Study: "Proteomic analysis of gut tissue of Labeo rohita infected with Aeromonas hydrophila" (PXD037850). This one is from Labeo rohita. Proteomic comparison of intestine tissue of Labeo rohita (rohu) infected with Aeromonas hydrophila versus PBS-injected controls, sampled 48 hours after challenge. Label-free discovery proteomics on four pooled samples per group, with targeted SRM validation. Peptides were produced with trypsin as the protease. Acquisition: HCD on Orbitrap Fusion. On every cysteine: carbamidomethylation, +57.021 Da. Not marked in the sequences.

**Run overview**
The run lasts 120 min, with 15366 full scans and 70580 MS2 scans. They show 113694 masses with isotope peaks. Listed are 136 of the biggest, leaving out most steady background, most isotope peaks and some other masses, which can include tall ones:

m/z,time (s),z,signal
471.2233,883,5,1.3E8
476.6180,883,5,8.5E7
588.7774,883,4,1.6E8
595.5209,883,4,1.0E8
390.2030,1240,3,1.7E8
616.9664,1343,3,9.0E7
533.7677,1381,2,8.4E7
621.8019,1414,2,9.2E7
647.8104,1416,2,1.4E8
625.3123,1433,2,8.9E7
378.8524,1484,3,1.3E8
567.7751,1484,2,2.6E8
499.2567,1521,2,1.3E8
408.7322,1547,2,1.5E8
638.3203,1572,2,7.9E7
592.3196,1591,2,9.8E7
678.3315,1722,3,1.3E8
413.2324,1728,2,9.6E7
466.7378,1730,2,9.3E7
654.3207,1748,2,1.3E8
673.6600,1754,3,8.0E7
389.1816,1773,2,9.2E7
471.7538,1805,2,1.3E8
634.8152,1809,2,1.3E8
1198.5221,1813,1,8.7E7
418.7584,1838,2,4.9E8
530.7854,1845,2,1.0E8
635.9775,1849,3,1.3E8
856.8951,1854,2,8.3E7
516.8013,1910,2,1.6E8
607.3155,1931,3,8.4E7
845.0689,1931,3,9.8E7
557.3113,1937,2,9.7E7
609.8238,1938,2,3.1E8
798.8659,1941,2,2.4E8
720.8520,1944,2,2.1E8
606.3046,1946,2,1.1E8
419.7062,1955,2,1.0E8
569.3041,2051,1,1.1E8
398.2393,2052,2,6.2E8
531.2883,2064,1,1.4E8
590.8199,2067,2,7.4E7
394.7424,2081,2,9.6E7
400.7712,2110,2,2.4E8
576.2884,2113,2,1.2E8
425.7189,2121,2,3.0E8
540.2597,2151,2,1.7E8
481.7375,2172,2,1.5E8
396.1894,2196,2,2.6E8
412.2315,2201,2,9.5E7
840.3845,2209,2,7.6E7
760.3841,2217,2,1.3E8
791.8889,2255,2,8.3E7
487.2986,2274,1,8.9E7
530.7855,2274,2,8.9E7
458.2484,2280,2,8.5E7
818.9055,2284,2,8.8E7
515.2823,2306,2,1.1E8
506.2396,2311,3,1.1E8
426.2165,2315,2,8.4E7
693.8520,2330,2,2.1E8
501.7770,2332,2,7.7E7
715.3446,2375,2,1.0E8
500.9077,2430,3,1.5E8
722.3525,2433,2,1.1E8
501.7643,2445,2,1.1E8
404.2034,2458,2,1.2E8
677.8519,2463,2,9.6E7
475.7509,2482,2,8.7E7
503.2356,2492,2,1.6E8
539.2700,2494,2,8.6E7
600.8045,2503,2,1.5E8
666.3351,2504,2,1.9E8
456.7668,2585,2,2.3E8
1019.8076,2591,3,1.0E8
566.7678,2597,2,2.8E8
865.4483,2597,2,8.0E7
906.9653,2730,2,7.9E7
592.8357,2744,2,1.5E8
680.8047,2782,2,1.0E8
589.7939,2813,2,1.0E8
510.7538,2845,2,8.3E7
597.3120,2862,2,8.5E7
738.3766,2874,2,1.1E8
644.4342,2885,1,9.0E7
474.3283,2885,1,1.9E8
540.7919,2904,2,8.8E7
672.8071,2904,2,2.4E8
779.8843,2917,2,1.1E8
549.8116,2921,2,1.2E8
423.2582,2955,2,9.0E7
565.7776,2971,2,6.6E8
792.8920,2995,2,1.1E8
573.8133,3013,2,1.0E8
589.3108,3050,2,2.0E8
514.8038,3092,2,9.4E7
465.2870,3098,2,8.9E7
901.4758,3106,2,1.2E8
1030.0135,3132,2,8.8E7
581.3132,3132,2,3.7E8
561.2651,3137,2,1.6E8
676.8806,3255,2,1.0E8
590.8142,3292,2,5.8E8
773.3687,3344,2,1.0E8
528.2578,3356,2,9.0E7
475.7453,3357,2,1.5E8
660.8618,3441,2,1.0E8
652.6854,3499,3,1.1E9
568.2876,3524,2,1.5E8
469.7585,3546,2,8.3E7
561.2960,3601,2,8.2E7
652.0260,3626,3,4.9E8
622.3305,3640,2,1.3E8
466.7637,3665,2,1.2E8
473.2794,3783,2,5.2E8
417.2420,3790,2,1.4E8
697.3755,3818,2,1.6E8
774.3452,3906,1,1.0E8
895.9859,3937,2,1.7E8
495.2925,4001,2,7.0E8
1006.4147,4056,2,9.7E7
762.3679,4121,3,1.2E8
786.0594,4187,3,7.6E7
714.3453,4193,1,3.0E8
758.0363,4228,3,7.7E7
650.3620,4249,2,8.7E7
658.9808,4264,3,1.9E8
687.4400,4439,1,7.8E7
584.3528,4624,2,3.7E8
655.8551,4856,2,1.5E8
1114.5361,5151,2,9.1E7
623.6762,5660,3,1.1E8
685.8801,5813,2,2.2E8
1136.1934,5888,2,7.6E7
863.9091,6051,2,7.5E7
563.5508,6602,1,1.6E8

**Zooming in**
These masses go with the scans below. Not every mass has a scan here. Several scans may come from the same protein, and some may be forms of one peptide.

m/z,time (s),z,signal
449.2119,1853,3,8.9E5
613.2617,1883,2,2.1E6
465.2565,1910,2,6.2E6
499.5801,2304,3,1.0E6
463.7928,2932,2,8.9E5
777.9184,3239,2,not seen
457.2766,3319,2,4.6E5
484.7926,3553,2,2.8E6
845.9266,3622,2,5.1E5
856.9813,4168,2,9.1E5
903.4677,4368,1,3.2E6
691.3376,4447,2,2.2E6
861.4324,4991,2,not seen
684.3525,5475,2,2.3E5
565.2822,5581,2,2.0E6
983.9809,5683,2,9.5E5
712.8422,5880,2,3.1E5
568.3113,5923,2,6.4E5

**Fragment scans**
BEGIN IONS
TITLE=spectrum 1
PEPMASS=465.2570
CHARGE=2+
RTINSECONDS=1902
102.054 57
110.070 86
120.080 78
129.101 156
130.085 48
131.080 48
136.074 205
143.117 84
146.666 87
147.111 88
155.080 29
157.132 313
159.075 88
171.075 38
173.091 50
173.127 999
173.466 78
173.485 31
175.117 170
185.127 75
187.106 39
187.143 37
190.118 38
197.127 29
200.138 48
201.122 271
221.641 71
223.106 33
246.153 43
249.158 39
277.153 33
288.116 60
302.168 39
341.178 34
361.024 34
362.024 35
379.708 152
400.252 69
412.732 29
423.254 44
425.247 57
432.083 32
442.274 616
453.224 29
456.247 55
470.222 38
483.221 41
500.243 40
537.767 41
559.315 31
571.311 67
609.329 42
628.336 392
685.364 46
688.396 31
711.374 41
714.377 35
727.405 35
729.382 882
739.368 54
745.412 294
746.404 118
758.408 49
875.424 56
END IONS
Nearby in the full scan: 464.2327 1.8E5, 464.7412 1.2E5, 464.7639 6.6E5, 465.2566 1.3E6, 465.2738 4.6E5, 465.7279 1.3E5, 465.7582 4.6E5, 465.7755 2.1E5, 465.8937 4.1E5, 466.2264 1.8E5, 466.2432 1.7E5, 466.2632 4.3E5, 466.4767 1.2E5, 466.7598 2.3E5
Marked peaks: [(175.117, "y1"), (246.153, "y2"), (442.274, "y4"), (221.641, "y4(2+)"), (571.311, "y5"), (628.336, "y6"), (729.382, "y7"), (201.122, "b2"), (302.168, "b3"), (425.247, "y4-NH3"), (277.153, "y5-H2O(2+)"), (711.374, "y7-H2O"), (412.732, "y8-H2O(2+)"), (341.178, "b4-H2O"), (470.222, "b5-H2O"), (173.127, "a2"), (456.247, "precursor-H2O(2+)"), (131.080, "int. TG-CO"), (159.075, "int. TG"), (197.127, "int. PV"), (288.116, "int. TGE"), (102.054, "immonium E")]
Rank 1: SLTGEPVAR (confidence 90%); alternatively SITGEPAVR (confidence 10%)
More than one sequence is compatible with the scan.

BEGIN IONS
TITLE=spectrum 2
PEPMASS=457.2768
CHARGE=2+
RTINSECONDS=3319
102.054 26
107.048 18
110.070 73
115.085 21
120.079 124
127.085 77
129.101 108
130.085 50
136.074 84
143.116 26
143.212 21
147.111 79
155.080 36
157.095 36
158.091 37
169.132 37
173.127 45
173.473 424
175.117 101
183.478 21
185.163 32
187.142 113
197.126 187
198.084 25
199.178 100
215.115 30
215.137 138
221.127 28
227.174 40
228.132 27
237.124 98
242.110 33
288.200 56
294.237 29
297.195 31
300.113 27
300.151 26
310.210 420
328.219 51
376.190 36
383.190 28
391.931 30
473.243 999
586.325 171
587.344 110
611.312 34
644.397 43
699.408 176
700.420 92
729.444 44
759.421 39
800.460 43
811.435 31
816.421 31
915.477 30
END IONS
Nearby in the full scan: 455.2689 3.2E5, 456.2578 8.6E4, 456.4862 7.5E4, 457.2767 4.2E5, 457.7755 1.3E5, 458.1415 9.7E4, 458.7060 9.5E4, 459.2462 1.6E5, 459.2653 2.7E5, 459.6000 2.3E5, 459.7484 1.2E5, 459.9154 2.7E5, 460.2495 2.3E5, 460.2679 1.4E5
Marked peaks: [(175.117, "y1"), (376.190, "y4"), (473.243, "y5"), (237.124, "y5(2+)"), (586.325, "y6"), (699.408, "y7"), (800.460, "y8"), (215.137, "b2"), (328.219, "b3"), (158.091, "y1-NH3"), (197.126, "b2-H2O"), (310.210, "b3-H2O"), (187.142, "a2"), (127.085, "int. PG-CO"), (155.080, "int. PG"), (199.178, "int. LI-CO"), (227.174, "int. LI"), (242.110, "int. PGS")]
Rank 1: LTLIPGSGR (confidence 99%)

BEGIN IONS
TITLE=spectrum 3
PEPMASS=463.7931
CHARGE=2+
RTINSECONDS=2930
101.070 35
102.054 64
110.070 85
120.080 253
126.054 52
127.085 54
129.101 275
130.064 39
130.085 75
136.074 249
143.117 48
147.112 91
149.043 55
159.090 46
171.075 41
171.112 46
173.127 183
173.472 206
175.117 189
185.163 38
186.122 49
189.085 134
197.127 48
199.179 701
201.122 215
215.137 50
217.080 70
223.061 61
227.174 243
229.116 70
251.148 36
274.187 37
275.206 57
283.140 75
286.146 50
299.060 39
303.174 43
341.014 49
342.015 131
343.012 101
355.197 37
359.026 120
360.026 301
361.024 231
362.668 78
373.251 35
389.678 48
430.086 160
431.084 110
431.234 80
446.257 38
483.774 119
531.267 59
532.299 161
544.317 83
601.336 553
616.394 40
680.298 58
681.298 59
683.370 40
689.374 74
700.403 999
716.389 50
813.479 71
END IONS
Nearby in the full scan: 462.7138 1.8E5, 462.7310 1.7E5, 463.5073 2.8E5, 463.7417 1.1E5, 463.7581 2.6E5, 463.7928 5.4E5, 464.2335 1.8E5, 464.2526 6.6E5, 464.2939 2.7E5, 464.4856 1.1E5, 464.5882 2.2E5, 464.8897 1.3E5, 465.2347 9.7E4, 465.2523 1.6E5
Marked peaks: [(175.117, "y1"), (303.174, "y2"), (431.234, "y3"), (544.317, "y4"), (601.336, "y5"), (700.403, "y6"), (813.479, "y7"), (227.174, "b2"), (286.146, "y2-NH3"), (683.370, "y6-NH3"), (199.179, "a2"), (101.070, "immonium Q")]
Rank 1: LIVGLQQR (confidence 99%)

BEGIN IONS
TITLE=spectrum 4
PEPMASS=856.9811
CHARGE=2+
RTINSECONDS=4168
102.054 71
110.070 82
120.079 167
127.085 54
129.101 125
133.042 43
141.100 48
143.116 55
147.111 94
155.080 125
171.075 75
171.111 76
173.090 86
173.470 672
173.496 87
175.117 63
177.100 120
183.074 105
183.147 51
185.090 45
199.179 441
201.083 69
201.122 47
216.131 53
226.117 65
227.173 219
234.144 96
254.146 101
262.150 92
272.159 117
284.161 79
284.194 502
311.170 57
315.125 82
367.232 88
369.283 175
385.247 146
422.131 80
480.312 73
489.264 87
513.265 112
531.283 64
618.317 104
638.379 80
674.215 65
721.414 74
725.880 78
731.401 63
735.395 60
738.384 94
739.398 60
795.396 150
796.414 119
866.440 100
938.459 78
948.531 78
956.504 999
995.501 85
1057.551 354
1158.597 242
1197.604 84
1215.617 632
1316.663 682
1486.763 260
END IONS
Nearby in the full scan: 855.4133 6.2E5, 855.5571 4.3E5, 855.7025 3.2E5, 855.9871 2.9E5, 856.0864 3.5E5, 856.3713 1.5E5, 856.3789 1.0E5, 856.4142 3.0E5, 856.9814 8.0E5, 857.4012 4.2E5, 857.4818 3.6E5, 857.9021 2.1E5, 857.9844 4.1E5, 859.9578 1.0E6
Marked peaks: [(175.117, "y1"), (262.150, "y2"), (618.317, "y5"), (731.401, "y6"), (956.504, "y8"), (1057.551, "y9"), (1158.597, "y10"), (1215.617, "y11"), (1316.663, "y12"), (1486.763, "y14"), (227.173, "b2"), (284.194, "b3"), (1197.604, "y11-H2O"), (480.312, "b5-H2O"), (638.379, "b7-H2O"), (199.179, "a2"), (143.116, "int. IG-CO"), (171.111, "int. IG"), (226.117, "int. PQ"), (254.146, "int. GLT-H2O"), (272.159, "int. GLT"), (102.054, "immonium E")]
Rank 1: LIGLTGTTPQIEQVSR (confidence 99%)

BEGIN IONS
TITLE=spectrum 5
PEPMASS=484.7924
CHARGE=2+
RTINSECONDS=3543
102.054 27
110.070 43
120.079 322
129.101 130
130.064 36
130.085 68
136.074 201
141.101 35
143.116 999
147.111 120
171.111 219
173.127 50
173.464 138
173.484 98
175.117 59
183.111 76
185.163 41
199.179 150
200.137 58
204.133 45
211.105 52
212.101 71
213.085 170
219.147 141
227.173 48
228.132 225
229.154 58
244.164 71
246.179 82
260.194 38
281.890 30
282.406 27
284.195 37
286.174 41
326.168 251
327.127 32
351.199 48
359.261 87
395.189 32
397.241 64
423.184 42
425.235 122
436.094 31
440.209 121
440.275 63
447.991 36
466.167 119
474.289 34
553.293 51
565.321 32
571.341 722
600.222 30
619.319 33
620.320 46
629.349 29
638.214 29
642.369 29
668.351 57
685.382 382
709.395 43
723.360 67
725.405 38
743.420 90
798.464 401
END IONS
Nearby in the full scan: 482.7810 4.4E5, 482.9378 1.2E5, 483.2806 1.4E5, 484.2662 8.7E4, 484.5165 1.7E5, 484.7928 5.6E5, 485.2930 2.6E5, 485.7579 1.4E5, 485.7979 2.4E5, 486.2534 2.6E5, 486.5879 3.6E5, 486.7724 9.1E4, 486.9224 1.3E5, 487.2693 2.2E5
Marked peaks: [(147.111, "y1"), (246.179, "y2"), (359.261, "y3"), (474.289, "y4"), (571.341, "y5"), (286.174, "y5(2+)"), (685.382, "y6"), (798.464, "y7"), (171.111, "b2"), (284.195, "b3"), (129.101, "y1-H2O"), (130.085, "y1-NH3"), (229.154, "y2-NH3"), (668.351, "y6-NH3"), (143.116, "a2"), (199.179, "int. IL-CO"), (200.137, "int. LN-CO"), (212.101, "int. NP"), (213.085, "int. PD"), (227.173, "int. IL"), (228.132, "int. LN"), (326.168, "int. PDI"), (327.127, "int. NPD"), (425.235, "int. PDIV"), (440.209, "int. LNPD")]
Rank 1: GILNPDIVK (confidence 99%)

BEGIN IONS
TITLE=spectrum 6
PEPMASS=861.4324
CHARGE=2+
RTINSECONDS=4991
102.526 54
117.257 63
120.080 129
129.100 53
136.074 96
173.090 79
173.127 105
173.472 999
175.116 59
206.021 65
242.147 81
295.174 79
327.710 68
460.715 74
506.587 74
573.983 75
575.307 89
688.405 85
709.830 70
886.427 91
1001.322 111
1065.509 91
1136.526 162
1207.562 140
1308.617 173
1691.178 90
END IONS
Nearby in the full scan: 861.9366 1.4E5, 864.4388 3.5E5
Marked peaks: [(575.307, "y7"), (688.405, "y8"), (1065.509, "y11"), (1136.526, "y12"), (1207.562, "y13"), (1308.617, "y14"), (173.090, "b2"), (129.100, "y1-H2O"), (709.830, "y15-H2O(2+)")]
Rank 1: TAIQTAAMDMLGGSGIGK (confidence 90%)

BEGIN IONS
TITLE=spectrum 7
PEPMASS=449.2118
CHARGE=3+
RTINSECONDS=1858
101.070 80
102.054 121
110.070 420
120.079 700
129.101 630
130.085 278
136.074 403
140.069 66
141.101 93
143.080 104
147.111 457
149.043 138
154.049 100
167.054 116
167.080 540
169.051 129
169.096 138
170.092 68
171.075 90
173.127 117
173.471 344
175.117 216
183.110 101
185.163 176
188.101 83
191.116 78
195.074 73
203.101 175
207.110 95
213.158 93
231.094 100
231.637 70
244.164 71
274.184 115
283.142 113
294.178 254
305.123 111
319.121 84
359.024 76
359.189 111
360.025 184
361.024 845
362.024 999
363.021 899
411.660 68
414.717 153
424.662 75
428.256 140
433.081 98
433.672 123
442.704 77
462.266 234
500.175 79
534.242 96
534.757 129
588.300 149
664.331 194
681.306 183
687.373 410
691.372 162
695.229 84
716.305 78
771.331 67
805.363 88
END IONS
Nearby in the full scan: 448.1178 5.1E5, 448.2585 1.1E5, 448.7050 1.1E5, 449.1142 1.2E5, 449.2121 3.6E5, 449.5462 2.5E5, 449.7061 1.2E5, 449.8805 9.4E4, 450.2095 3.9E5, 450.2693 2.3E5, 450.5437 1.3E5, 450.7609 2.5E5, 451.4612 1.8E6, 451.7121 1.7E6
Marked peaks: [(147.111, "y1"), (294.178, "y2"), (183.110, "y3(2+)"), (462.266, "y4"), (231.637, "y4(2+)"), (691.372, "y7"), (414.717, "y8(2+)"), (129.101, "y1-H2O"), (130.085, "y1-NH3"), (534.757, "y10-H2O(2+)"), (500.175, "b4-H2O"), (319.121, "b5-H2O(2+)"), (433.672, "b8-H2O(2+)"), (101.070, "a1"), (102.054, "immonium E"), (110.070, "immonium H"), (120.079, "immonium F")]
Rank 1: QMEEHGATPAFK (confidence 99%)

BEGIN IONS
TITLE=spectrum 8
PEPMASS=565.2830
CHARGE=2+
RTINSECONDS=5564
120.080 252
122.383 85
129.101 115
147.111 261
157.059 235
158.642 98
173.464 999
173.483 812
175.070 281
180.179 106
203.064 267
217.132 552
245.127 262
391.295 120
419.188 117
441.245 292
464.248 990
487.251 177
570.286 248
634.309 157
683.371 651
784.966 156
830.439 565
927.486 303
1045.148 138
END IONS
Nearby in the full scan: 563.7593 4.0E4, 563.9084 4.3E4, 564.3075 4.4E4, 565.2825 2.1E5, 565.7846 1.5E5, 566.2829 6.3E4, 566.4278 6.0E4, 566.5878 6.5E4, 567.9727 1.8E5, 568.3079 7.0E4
Marked peaks: [(147.111, "y1"), (441.245, "y3"), (570.286, "y4"), (683.371, "y5"), (830.439, "y6"), (927.486, "y7"), (464.248, "y7(2+)"), (203.064, "b2"), (129.101, "y1-H2O"), (175.070, "a2"), (217.132, "int. PF-CO"), (245.127, "int. PF"), (487.251, "int. PFLE"), (120.080, "immonium F")]
Rank 1: SDPFLEFFK (confidence 99%)

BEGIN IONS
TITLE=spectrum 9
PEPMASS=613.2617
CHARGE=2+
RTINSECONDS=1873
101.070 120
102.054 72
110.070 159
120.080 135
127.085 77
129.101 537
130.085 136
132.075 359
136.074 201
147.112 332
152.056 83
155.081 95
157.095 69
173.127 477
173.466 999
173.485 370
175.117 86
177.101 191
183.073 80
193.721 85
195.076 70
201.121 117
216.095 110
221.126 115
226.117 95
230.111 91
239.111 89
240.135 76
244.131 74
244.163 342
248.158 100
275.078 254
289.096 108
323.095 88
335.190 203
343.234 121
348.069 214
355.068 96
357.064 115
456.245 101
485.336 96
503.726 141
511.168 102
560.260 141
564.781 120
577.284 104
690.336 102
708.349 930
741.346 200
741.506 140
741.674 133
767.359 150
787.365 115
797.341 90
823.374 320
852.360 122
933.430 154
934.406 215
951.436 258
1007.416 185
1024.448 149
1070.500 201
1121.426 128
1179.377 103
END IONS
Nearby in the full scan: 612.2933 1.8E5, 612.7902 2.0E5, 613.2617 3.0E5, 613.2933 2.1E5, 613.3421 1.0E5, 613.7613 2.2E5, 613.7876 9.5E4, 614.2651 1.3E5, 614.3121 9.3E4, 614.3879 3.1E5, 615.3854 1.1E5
Marked peaks: [(147.112, "y1"), (248.158, "y2"), (335.190, "y3"), (708.349, "y6"), (823.374, "y7"), (951.436, "y8"), (275.078, "b2"), (129.101, "y1-H2O"), (130.085, "y1-NH3"), (690.336, "y6-H2O"), (933.430, "y8-H2O"), (934.406, "y8-NH3"), (101.070, "immonium Q"), (102.054, "immonium E"), (120.080, "immonium F")]
Rank 1: NCQDPEFSTK (confidence 99%)

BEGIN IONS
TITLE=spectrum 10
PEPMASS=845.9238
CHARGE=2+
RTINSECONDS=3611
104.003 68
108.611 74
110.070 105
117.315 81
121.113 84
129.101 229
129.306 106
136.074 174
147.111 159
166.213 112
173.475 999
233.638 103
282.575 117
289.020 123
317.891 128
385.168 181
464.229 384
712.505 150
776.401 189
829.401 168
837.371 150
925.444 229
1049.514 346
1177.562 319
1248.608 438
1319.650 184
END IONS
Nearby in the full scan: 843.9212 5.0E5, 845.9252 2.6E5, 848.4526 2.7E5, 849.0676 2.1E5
Marked peaks: [(147.111, "y1"), (464.229, "y4"), (776.401, "y7"), (1049.514, "y9"), (1177.562, "y10"), (1248.608, "y11"), (1319.650, "y12"), (129.101, "a2")]
Rank 1: VGTNAAQCIQAITSEK (confidence 90%)

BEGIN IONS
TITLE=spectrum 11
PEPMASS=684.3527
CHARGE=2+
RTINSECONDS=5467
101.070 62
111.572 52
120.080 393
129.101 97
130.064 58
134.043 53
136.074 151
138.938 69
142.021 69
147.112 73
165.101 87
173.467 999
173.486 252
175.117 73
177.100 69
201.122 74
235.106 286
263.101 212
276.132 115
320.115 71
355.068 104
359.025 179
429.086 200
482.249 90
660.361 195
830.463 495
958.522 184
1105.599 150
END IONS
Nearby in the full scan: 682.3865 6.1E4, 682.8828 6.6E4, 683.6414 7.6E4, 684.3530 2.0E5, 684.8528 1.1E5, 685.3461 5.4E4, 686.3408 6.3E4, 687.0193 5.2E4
Marked peaks: [(175.117, "y1"), (660.361, "y6"), (830.463, "y8"), (958.522, "y9"), (1105.599, "y10"), (263.101, "b2"), (235.106, "a2"), (276.132, "int. FQ"), (101.070, "immonium Q"), (120.080, "immonium F")]
Rank 1: DFFQGLGIESVR (confidence 90%)

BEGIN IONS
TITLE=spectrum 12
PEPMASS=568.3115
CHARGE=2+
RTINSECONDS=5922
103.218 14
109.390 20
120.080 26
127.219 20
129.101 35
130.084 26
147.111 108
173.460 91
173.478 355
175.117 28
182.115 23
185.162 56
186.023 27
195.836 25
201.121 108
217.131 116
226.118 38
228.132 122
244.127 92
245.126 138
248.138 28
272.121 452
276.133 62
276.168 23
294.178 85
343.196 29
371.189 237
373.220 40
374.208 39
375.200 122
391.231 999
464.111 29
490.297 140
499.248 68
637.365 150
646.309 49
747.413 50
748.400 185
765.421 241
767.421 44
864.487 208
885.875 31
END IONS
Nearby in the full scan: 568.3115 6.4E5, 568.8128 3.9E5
Marked peaks: [(147.111, "y1"), (294.178, "y2"), (391.231, "y3"), (490.297, "y4"), (637.365, "y5"), (765.421, "y6"), (864.487, "y7"), (272.121, "b2"), (371.189, "b3"), (499.248, "b4"), (646.309, "b5"), (129.101, "y1-H2O"), (130.084, "y1-NH3"), (276.168, "y2-H2O"), (373.220, "y3-H2O"), (374.208, "y3-NH3"), (748.400, "y6-NH3"), (244.127, "a2"), (343.196, "a3"), (217.131, "int. PF-CO"), (228.132, "int. VQ"), (245.126, "int. PF"), (248.138, "int. QF-CO"), (276.133, "int. QF"), (375.200, "int. VQF"), (120.080, "immonium F")]
Rank 1: [Carbamyl]-DIVQFVPFK (confidence 90%)

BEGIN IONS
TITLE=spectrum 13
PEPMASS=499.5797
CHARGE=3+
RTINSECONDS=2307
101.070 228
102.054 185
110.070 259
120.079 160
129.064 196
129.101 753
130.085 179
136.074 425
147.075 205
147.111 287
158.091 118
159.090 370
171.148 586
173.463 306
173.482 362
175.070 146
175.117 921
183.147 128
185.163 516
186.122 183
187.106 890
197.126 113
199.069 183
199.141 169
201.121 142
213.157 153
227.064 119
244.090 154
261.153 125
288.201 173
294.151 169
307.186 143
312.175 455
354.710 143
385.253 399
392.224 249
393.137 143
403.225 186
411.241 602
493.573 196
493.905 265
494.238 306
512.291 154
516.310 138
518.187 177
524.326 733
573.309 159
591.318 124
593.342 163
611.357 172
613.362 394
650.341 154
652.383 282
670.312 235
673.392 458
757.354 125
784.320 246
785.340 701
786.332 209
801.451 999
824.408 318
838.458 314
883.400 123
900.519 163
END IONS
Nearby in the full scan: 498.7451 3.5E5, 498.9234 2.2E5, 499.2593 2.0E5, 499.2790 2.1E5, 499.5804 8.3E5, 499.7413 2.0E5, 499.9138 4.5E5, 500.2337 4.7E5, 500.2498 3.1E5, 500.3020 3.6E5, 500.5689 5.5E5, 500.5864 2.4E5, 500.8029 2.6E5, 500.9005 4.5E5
Marked peaks: [(175.117, "y1"), (312.175, "y2"), (411.241, "y3"), (524.326, "y4"), (652.383, "y5"), (838.458, "y6"), (512.291, "y8(2+)"), (244.090, "b2"), (158.091, "y1-NH3"), (227.064, "b2-NH3"), (101.070, "a1"), (493.573, "precursor-H2O(3+)"), (110.070, "immonium H"), (159.090, "immonium W"), (493.905, "precursor-H2O(3+) iso1"), (494.238, "precursor-H2O(3+) iso2")]
Rank 1: QDDDGKWQLVHR (confidence 99%)

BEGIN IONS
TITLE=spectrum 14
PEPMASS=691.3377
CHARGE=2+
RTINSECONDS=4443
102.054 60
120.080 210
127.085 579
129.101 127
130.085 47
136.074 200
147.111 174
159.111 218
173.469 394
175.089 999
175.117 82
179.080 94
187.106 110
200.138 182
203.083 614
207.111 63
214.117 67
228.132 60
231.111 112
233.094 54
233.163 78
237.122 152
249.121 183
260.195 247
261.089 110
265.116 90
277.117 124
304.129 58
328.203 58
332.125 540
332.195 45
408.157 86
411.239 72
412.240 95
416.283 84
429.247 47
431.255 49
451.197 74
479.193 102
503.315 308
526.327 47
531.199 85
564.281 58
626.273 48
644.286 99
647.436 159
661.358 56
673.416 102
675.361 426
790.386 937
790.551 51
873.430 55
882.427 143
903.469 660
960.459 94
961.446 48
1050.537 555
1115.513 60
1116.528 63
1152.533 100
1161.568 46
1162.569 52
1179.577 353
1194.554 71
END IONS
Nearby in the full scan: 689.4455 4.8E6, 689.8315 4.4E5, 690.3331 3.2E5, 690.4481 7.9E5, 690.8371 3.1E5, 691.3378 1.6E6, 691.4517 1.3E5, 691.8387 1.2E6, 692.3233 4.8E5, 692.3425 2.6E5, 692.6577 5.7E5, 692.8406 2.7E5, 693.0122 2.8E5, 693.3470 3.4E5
Marked peaks: [(147.111, "y1"), (260.195, "y2"), (416.283, "y4"), (503.315, "y5"), (675.361, "y7"), (790.386, "y8"), (903.469, "y9"), (1050.537, "y10"), (1179.577, "y11"), (203.083, "b2"), (332.125, "b3"), (479.193, "b4"), (129.101, "y1-H2O"), (130.085, "y1-NH3"), (1161.568, "y11-H2O"), (175.089, "a2"), (304.129, "a3"), (451.197, "a4"), (233.094, "int. ME-CO"), (249.121, "int. EF-CO"), (261.089, "int. ME"), (277.117, "int. EF"), (408.157, "int. MEF"), (102.054, "immonium E"), (120.080, "immonium F"), (1162.569, "y11-H2O iso1")]
Rank 1: AMEFLDGDSGVLK (confidence 99%)

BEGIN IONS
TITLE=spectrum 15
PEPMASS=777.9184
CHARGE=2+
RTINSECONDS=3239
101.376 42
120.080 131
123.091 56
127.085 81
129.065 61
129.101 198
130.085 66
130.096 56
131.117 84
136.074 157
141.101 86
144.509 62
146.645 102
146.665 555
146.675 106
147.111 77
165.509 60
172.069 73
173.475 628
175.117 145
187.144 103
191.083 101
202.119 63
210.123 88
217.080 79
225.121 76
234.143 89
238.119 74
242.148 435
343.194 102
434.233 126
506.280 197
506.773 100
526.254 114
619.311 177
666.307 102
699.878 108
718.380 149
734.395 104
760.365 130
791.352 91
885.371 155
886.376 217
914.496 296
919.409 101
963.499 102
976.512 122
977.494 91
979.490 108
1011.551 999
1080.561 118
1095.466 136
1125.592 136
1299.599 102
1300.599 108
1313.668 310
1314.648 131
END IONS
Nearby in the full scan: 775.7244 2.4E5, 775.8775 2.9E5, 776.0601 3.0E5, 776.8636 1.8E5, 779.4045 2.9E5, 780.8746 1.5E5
Marked peaks: [(147.111, "y1"), (434.233, "y3"), (619.311, "y5"), (718.380, "y6"), (914.496, "y8"), (1011.551, "y9"), (506.280, "y9(2+)"), (1125.592, "y10"), (1313.668, "y12"), (242.148, "b2"), (343.194, "b3"), (129.101, "y1-H2O"), (130.085, "y1-NH3"), (225.121, "b2-NH3"), (526.254, "b5-H2O")]
Rank 1: IQTSNPPVVGQTWK (confidence 99%)

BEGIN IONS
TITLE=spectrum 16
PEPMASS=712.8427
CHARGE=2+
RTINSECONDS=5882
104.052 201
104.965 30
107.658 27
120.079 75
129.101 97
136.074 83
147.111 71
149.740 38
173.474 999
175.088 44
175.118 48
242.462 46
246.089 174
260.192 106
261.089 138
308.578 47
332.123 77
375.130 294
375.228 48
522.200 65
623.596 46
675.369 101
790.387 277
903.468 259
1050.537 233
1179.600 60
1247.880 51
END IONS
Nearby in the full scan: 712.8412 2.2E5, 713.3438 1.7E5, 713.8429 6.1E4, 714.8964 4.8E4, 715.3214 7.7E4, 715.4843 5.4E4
Against scan 14, this peptide measures about 43.01 Da heavier. Recurring here: scan 14's y1, y2, y7, y8, y9, y10 and y11. Moved by the same mass: scan 14's b2 to 246.089, b3 to 375.130, b4 to 522.200.
Marked peaks: [(147.111, "y1"), (260.192, "y2"), (675.369, "y7"), (790.387, "y8"), (903.468, "y9"), (1050.537, "y10"), (1179.600, "y11"), (246.089, "b2"), (375.130, "b3"), (522.200, "b4"), (129.101, "y1-H2O"), (261.089, "int. ME"), (104.052, "immonium M"), (120.079, "immonium F")]
Rank 1: [Carbamyl]-AMEFLDGDSGVLK (confidence 85%)

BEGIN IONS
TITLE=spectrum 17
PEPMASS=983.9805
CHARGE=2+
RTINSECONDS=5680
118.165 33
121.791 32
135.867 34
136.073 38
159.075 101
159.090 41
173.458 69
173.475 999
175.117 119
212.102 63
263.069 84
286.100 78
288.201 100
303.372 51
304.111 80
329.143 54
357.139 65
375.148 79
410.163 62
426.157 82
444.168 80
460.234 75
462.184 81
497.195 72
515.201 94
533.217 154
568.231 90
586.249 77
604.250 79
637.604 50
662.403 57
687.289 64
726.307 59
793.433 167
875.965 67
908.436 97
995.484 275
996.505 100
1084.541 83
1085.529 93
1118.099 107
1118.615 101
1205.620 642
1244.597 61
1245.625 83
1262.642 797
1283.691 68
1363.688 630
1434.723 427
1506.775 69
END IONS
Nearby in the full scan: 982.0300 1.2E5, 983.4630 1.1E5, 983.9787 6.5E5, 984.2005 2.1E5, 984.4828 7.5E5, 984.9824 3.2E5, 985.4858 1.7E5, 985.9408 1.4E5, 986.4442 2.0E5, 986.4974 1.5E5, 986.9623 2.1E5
Marked peaks: [(175.117, "y1"), (288.201, "y2"), (793.433, "y6"), (995.484, "y8"), (1205.620, "y10"), (1262.642, "y11"), (1363.688, "y12"), (1434.723, "y13"), (159.075, "b2"), (375.148, "b4"), (462.184, "b5"), (533.217, "b6"), (604.250, "b7"), (1245.625, "y11-NH3"), (357.139, "b4-H2O"), (444.168, "b5-H2O"), (515.201, "b6-H2O"), (586.249, "b7-H2O"), (687.289, "b8-H2O"), (286.100, "int. STD-H2O"), (304.111, "int. STD")]
Rank 1: ASTDSAATGPISDMFNIIR (confidence 99%)

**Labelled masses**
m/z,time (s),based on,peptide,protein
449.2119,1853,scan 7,QMEEHGATPAFK,Hydroxysteroid dehydrogenase-like protein 2 (A0ABQ8MDP8)
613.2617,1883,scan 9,NCQDPEFSTK,Copine-1 (A0ABQ8MAD7)
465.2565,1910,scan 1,SLTGEPVAR,Copine-1 (A0ABQ8MAD7)
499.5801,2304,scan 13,QDDDGKWQLVHR,Copine-1 (A0ABQ8MAD7)
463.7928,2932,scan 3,LIVGLQQR,Olfactomedin-4-like protein (A0A498MKQ4)
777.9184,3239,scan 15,IQTSNPPVVGQTWK,Olfactomedin-4-like protein (A0A498MKQ4)
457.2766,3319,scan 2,LTLIPGSGR,ATP-binding cassette sub-family D member 3 (A0A498NDM8)
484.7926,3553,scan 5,GILNPDIVK,Hydroxysteroid dehydrogenase-like protein 2 (A0ABQ8MDP8)
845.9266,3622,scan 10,VGTNAAQCIQAITSEK,Olfactomedin-4-like protein (A0A498MKQ4)
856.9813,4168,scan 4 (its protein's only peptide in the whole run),LIGLTGTTPQIEQVSR,SCO1 mitochondrial (A0A498MKC8) (rests on one peptide)
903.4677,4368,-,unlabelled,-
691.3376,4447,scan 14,AMEFLDGDSGVLK,Copine-1 (A0ABQ8MAD7)
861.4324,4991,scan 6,TAIQTAAMDMLGGSGIGK,Hydroxysteroid dehydrogenase-like protein 2 (A0ABQ8MDP8)
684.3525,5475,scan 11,DFFQGLGIESVR,Copine-1 (A0ABQ8MAD7)
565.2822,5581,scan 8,SDPFLEFFK,Copine-1 (A0ABQ8MAD7)
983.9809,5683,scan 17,ASTDSAATGPISDMFNIIR,Hydroxysteroid dehydrogenase-like protein 2 (A0ABQ8MDP8)
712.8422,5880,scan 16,[Carbamyl]-AMEFLDGDSGVLK,Copine-1 (A0ABQ8MAD7)
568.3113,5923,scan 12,[Carbamyl]-DIVQFVPFK,Copine-1 (A0ABQ8MAD7)

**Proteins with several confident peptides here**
- Scans 1, 8, 9, 11, 12, 13, 14 and 16: 7 peptides of Copine-1 (H4Q32_023384, A0ABQ8MAD7). These scans cover residues 405-416, 1017-1026, 1168-1188 and 1467-1497 of its 1538 residues.
- Scans 3, 10 and 15: 3 peptides of Olfactomedin-4-like protein (ROHU_023803, A0A498MKQ4). These scans cover residues 45-60, 67-74 and 362-375 of its 460 residues.
- Scans 5, 6, 7 and 17: 4 peptides of Hydroxysteroid dehydrogenase-like protein 2 (H4Q32_022564, A0ABQ8MDP8). These scans cover residues 199-216, 284-295 and 299-326 of its 417 residues.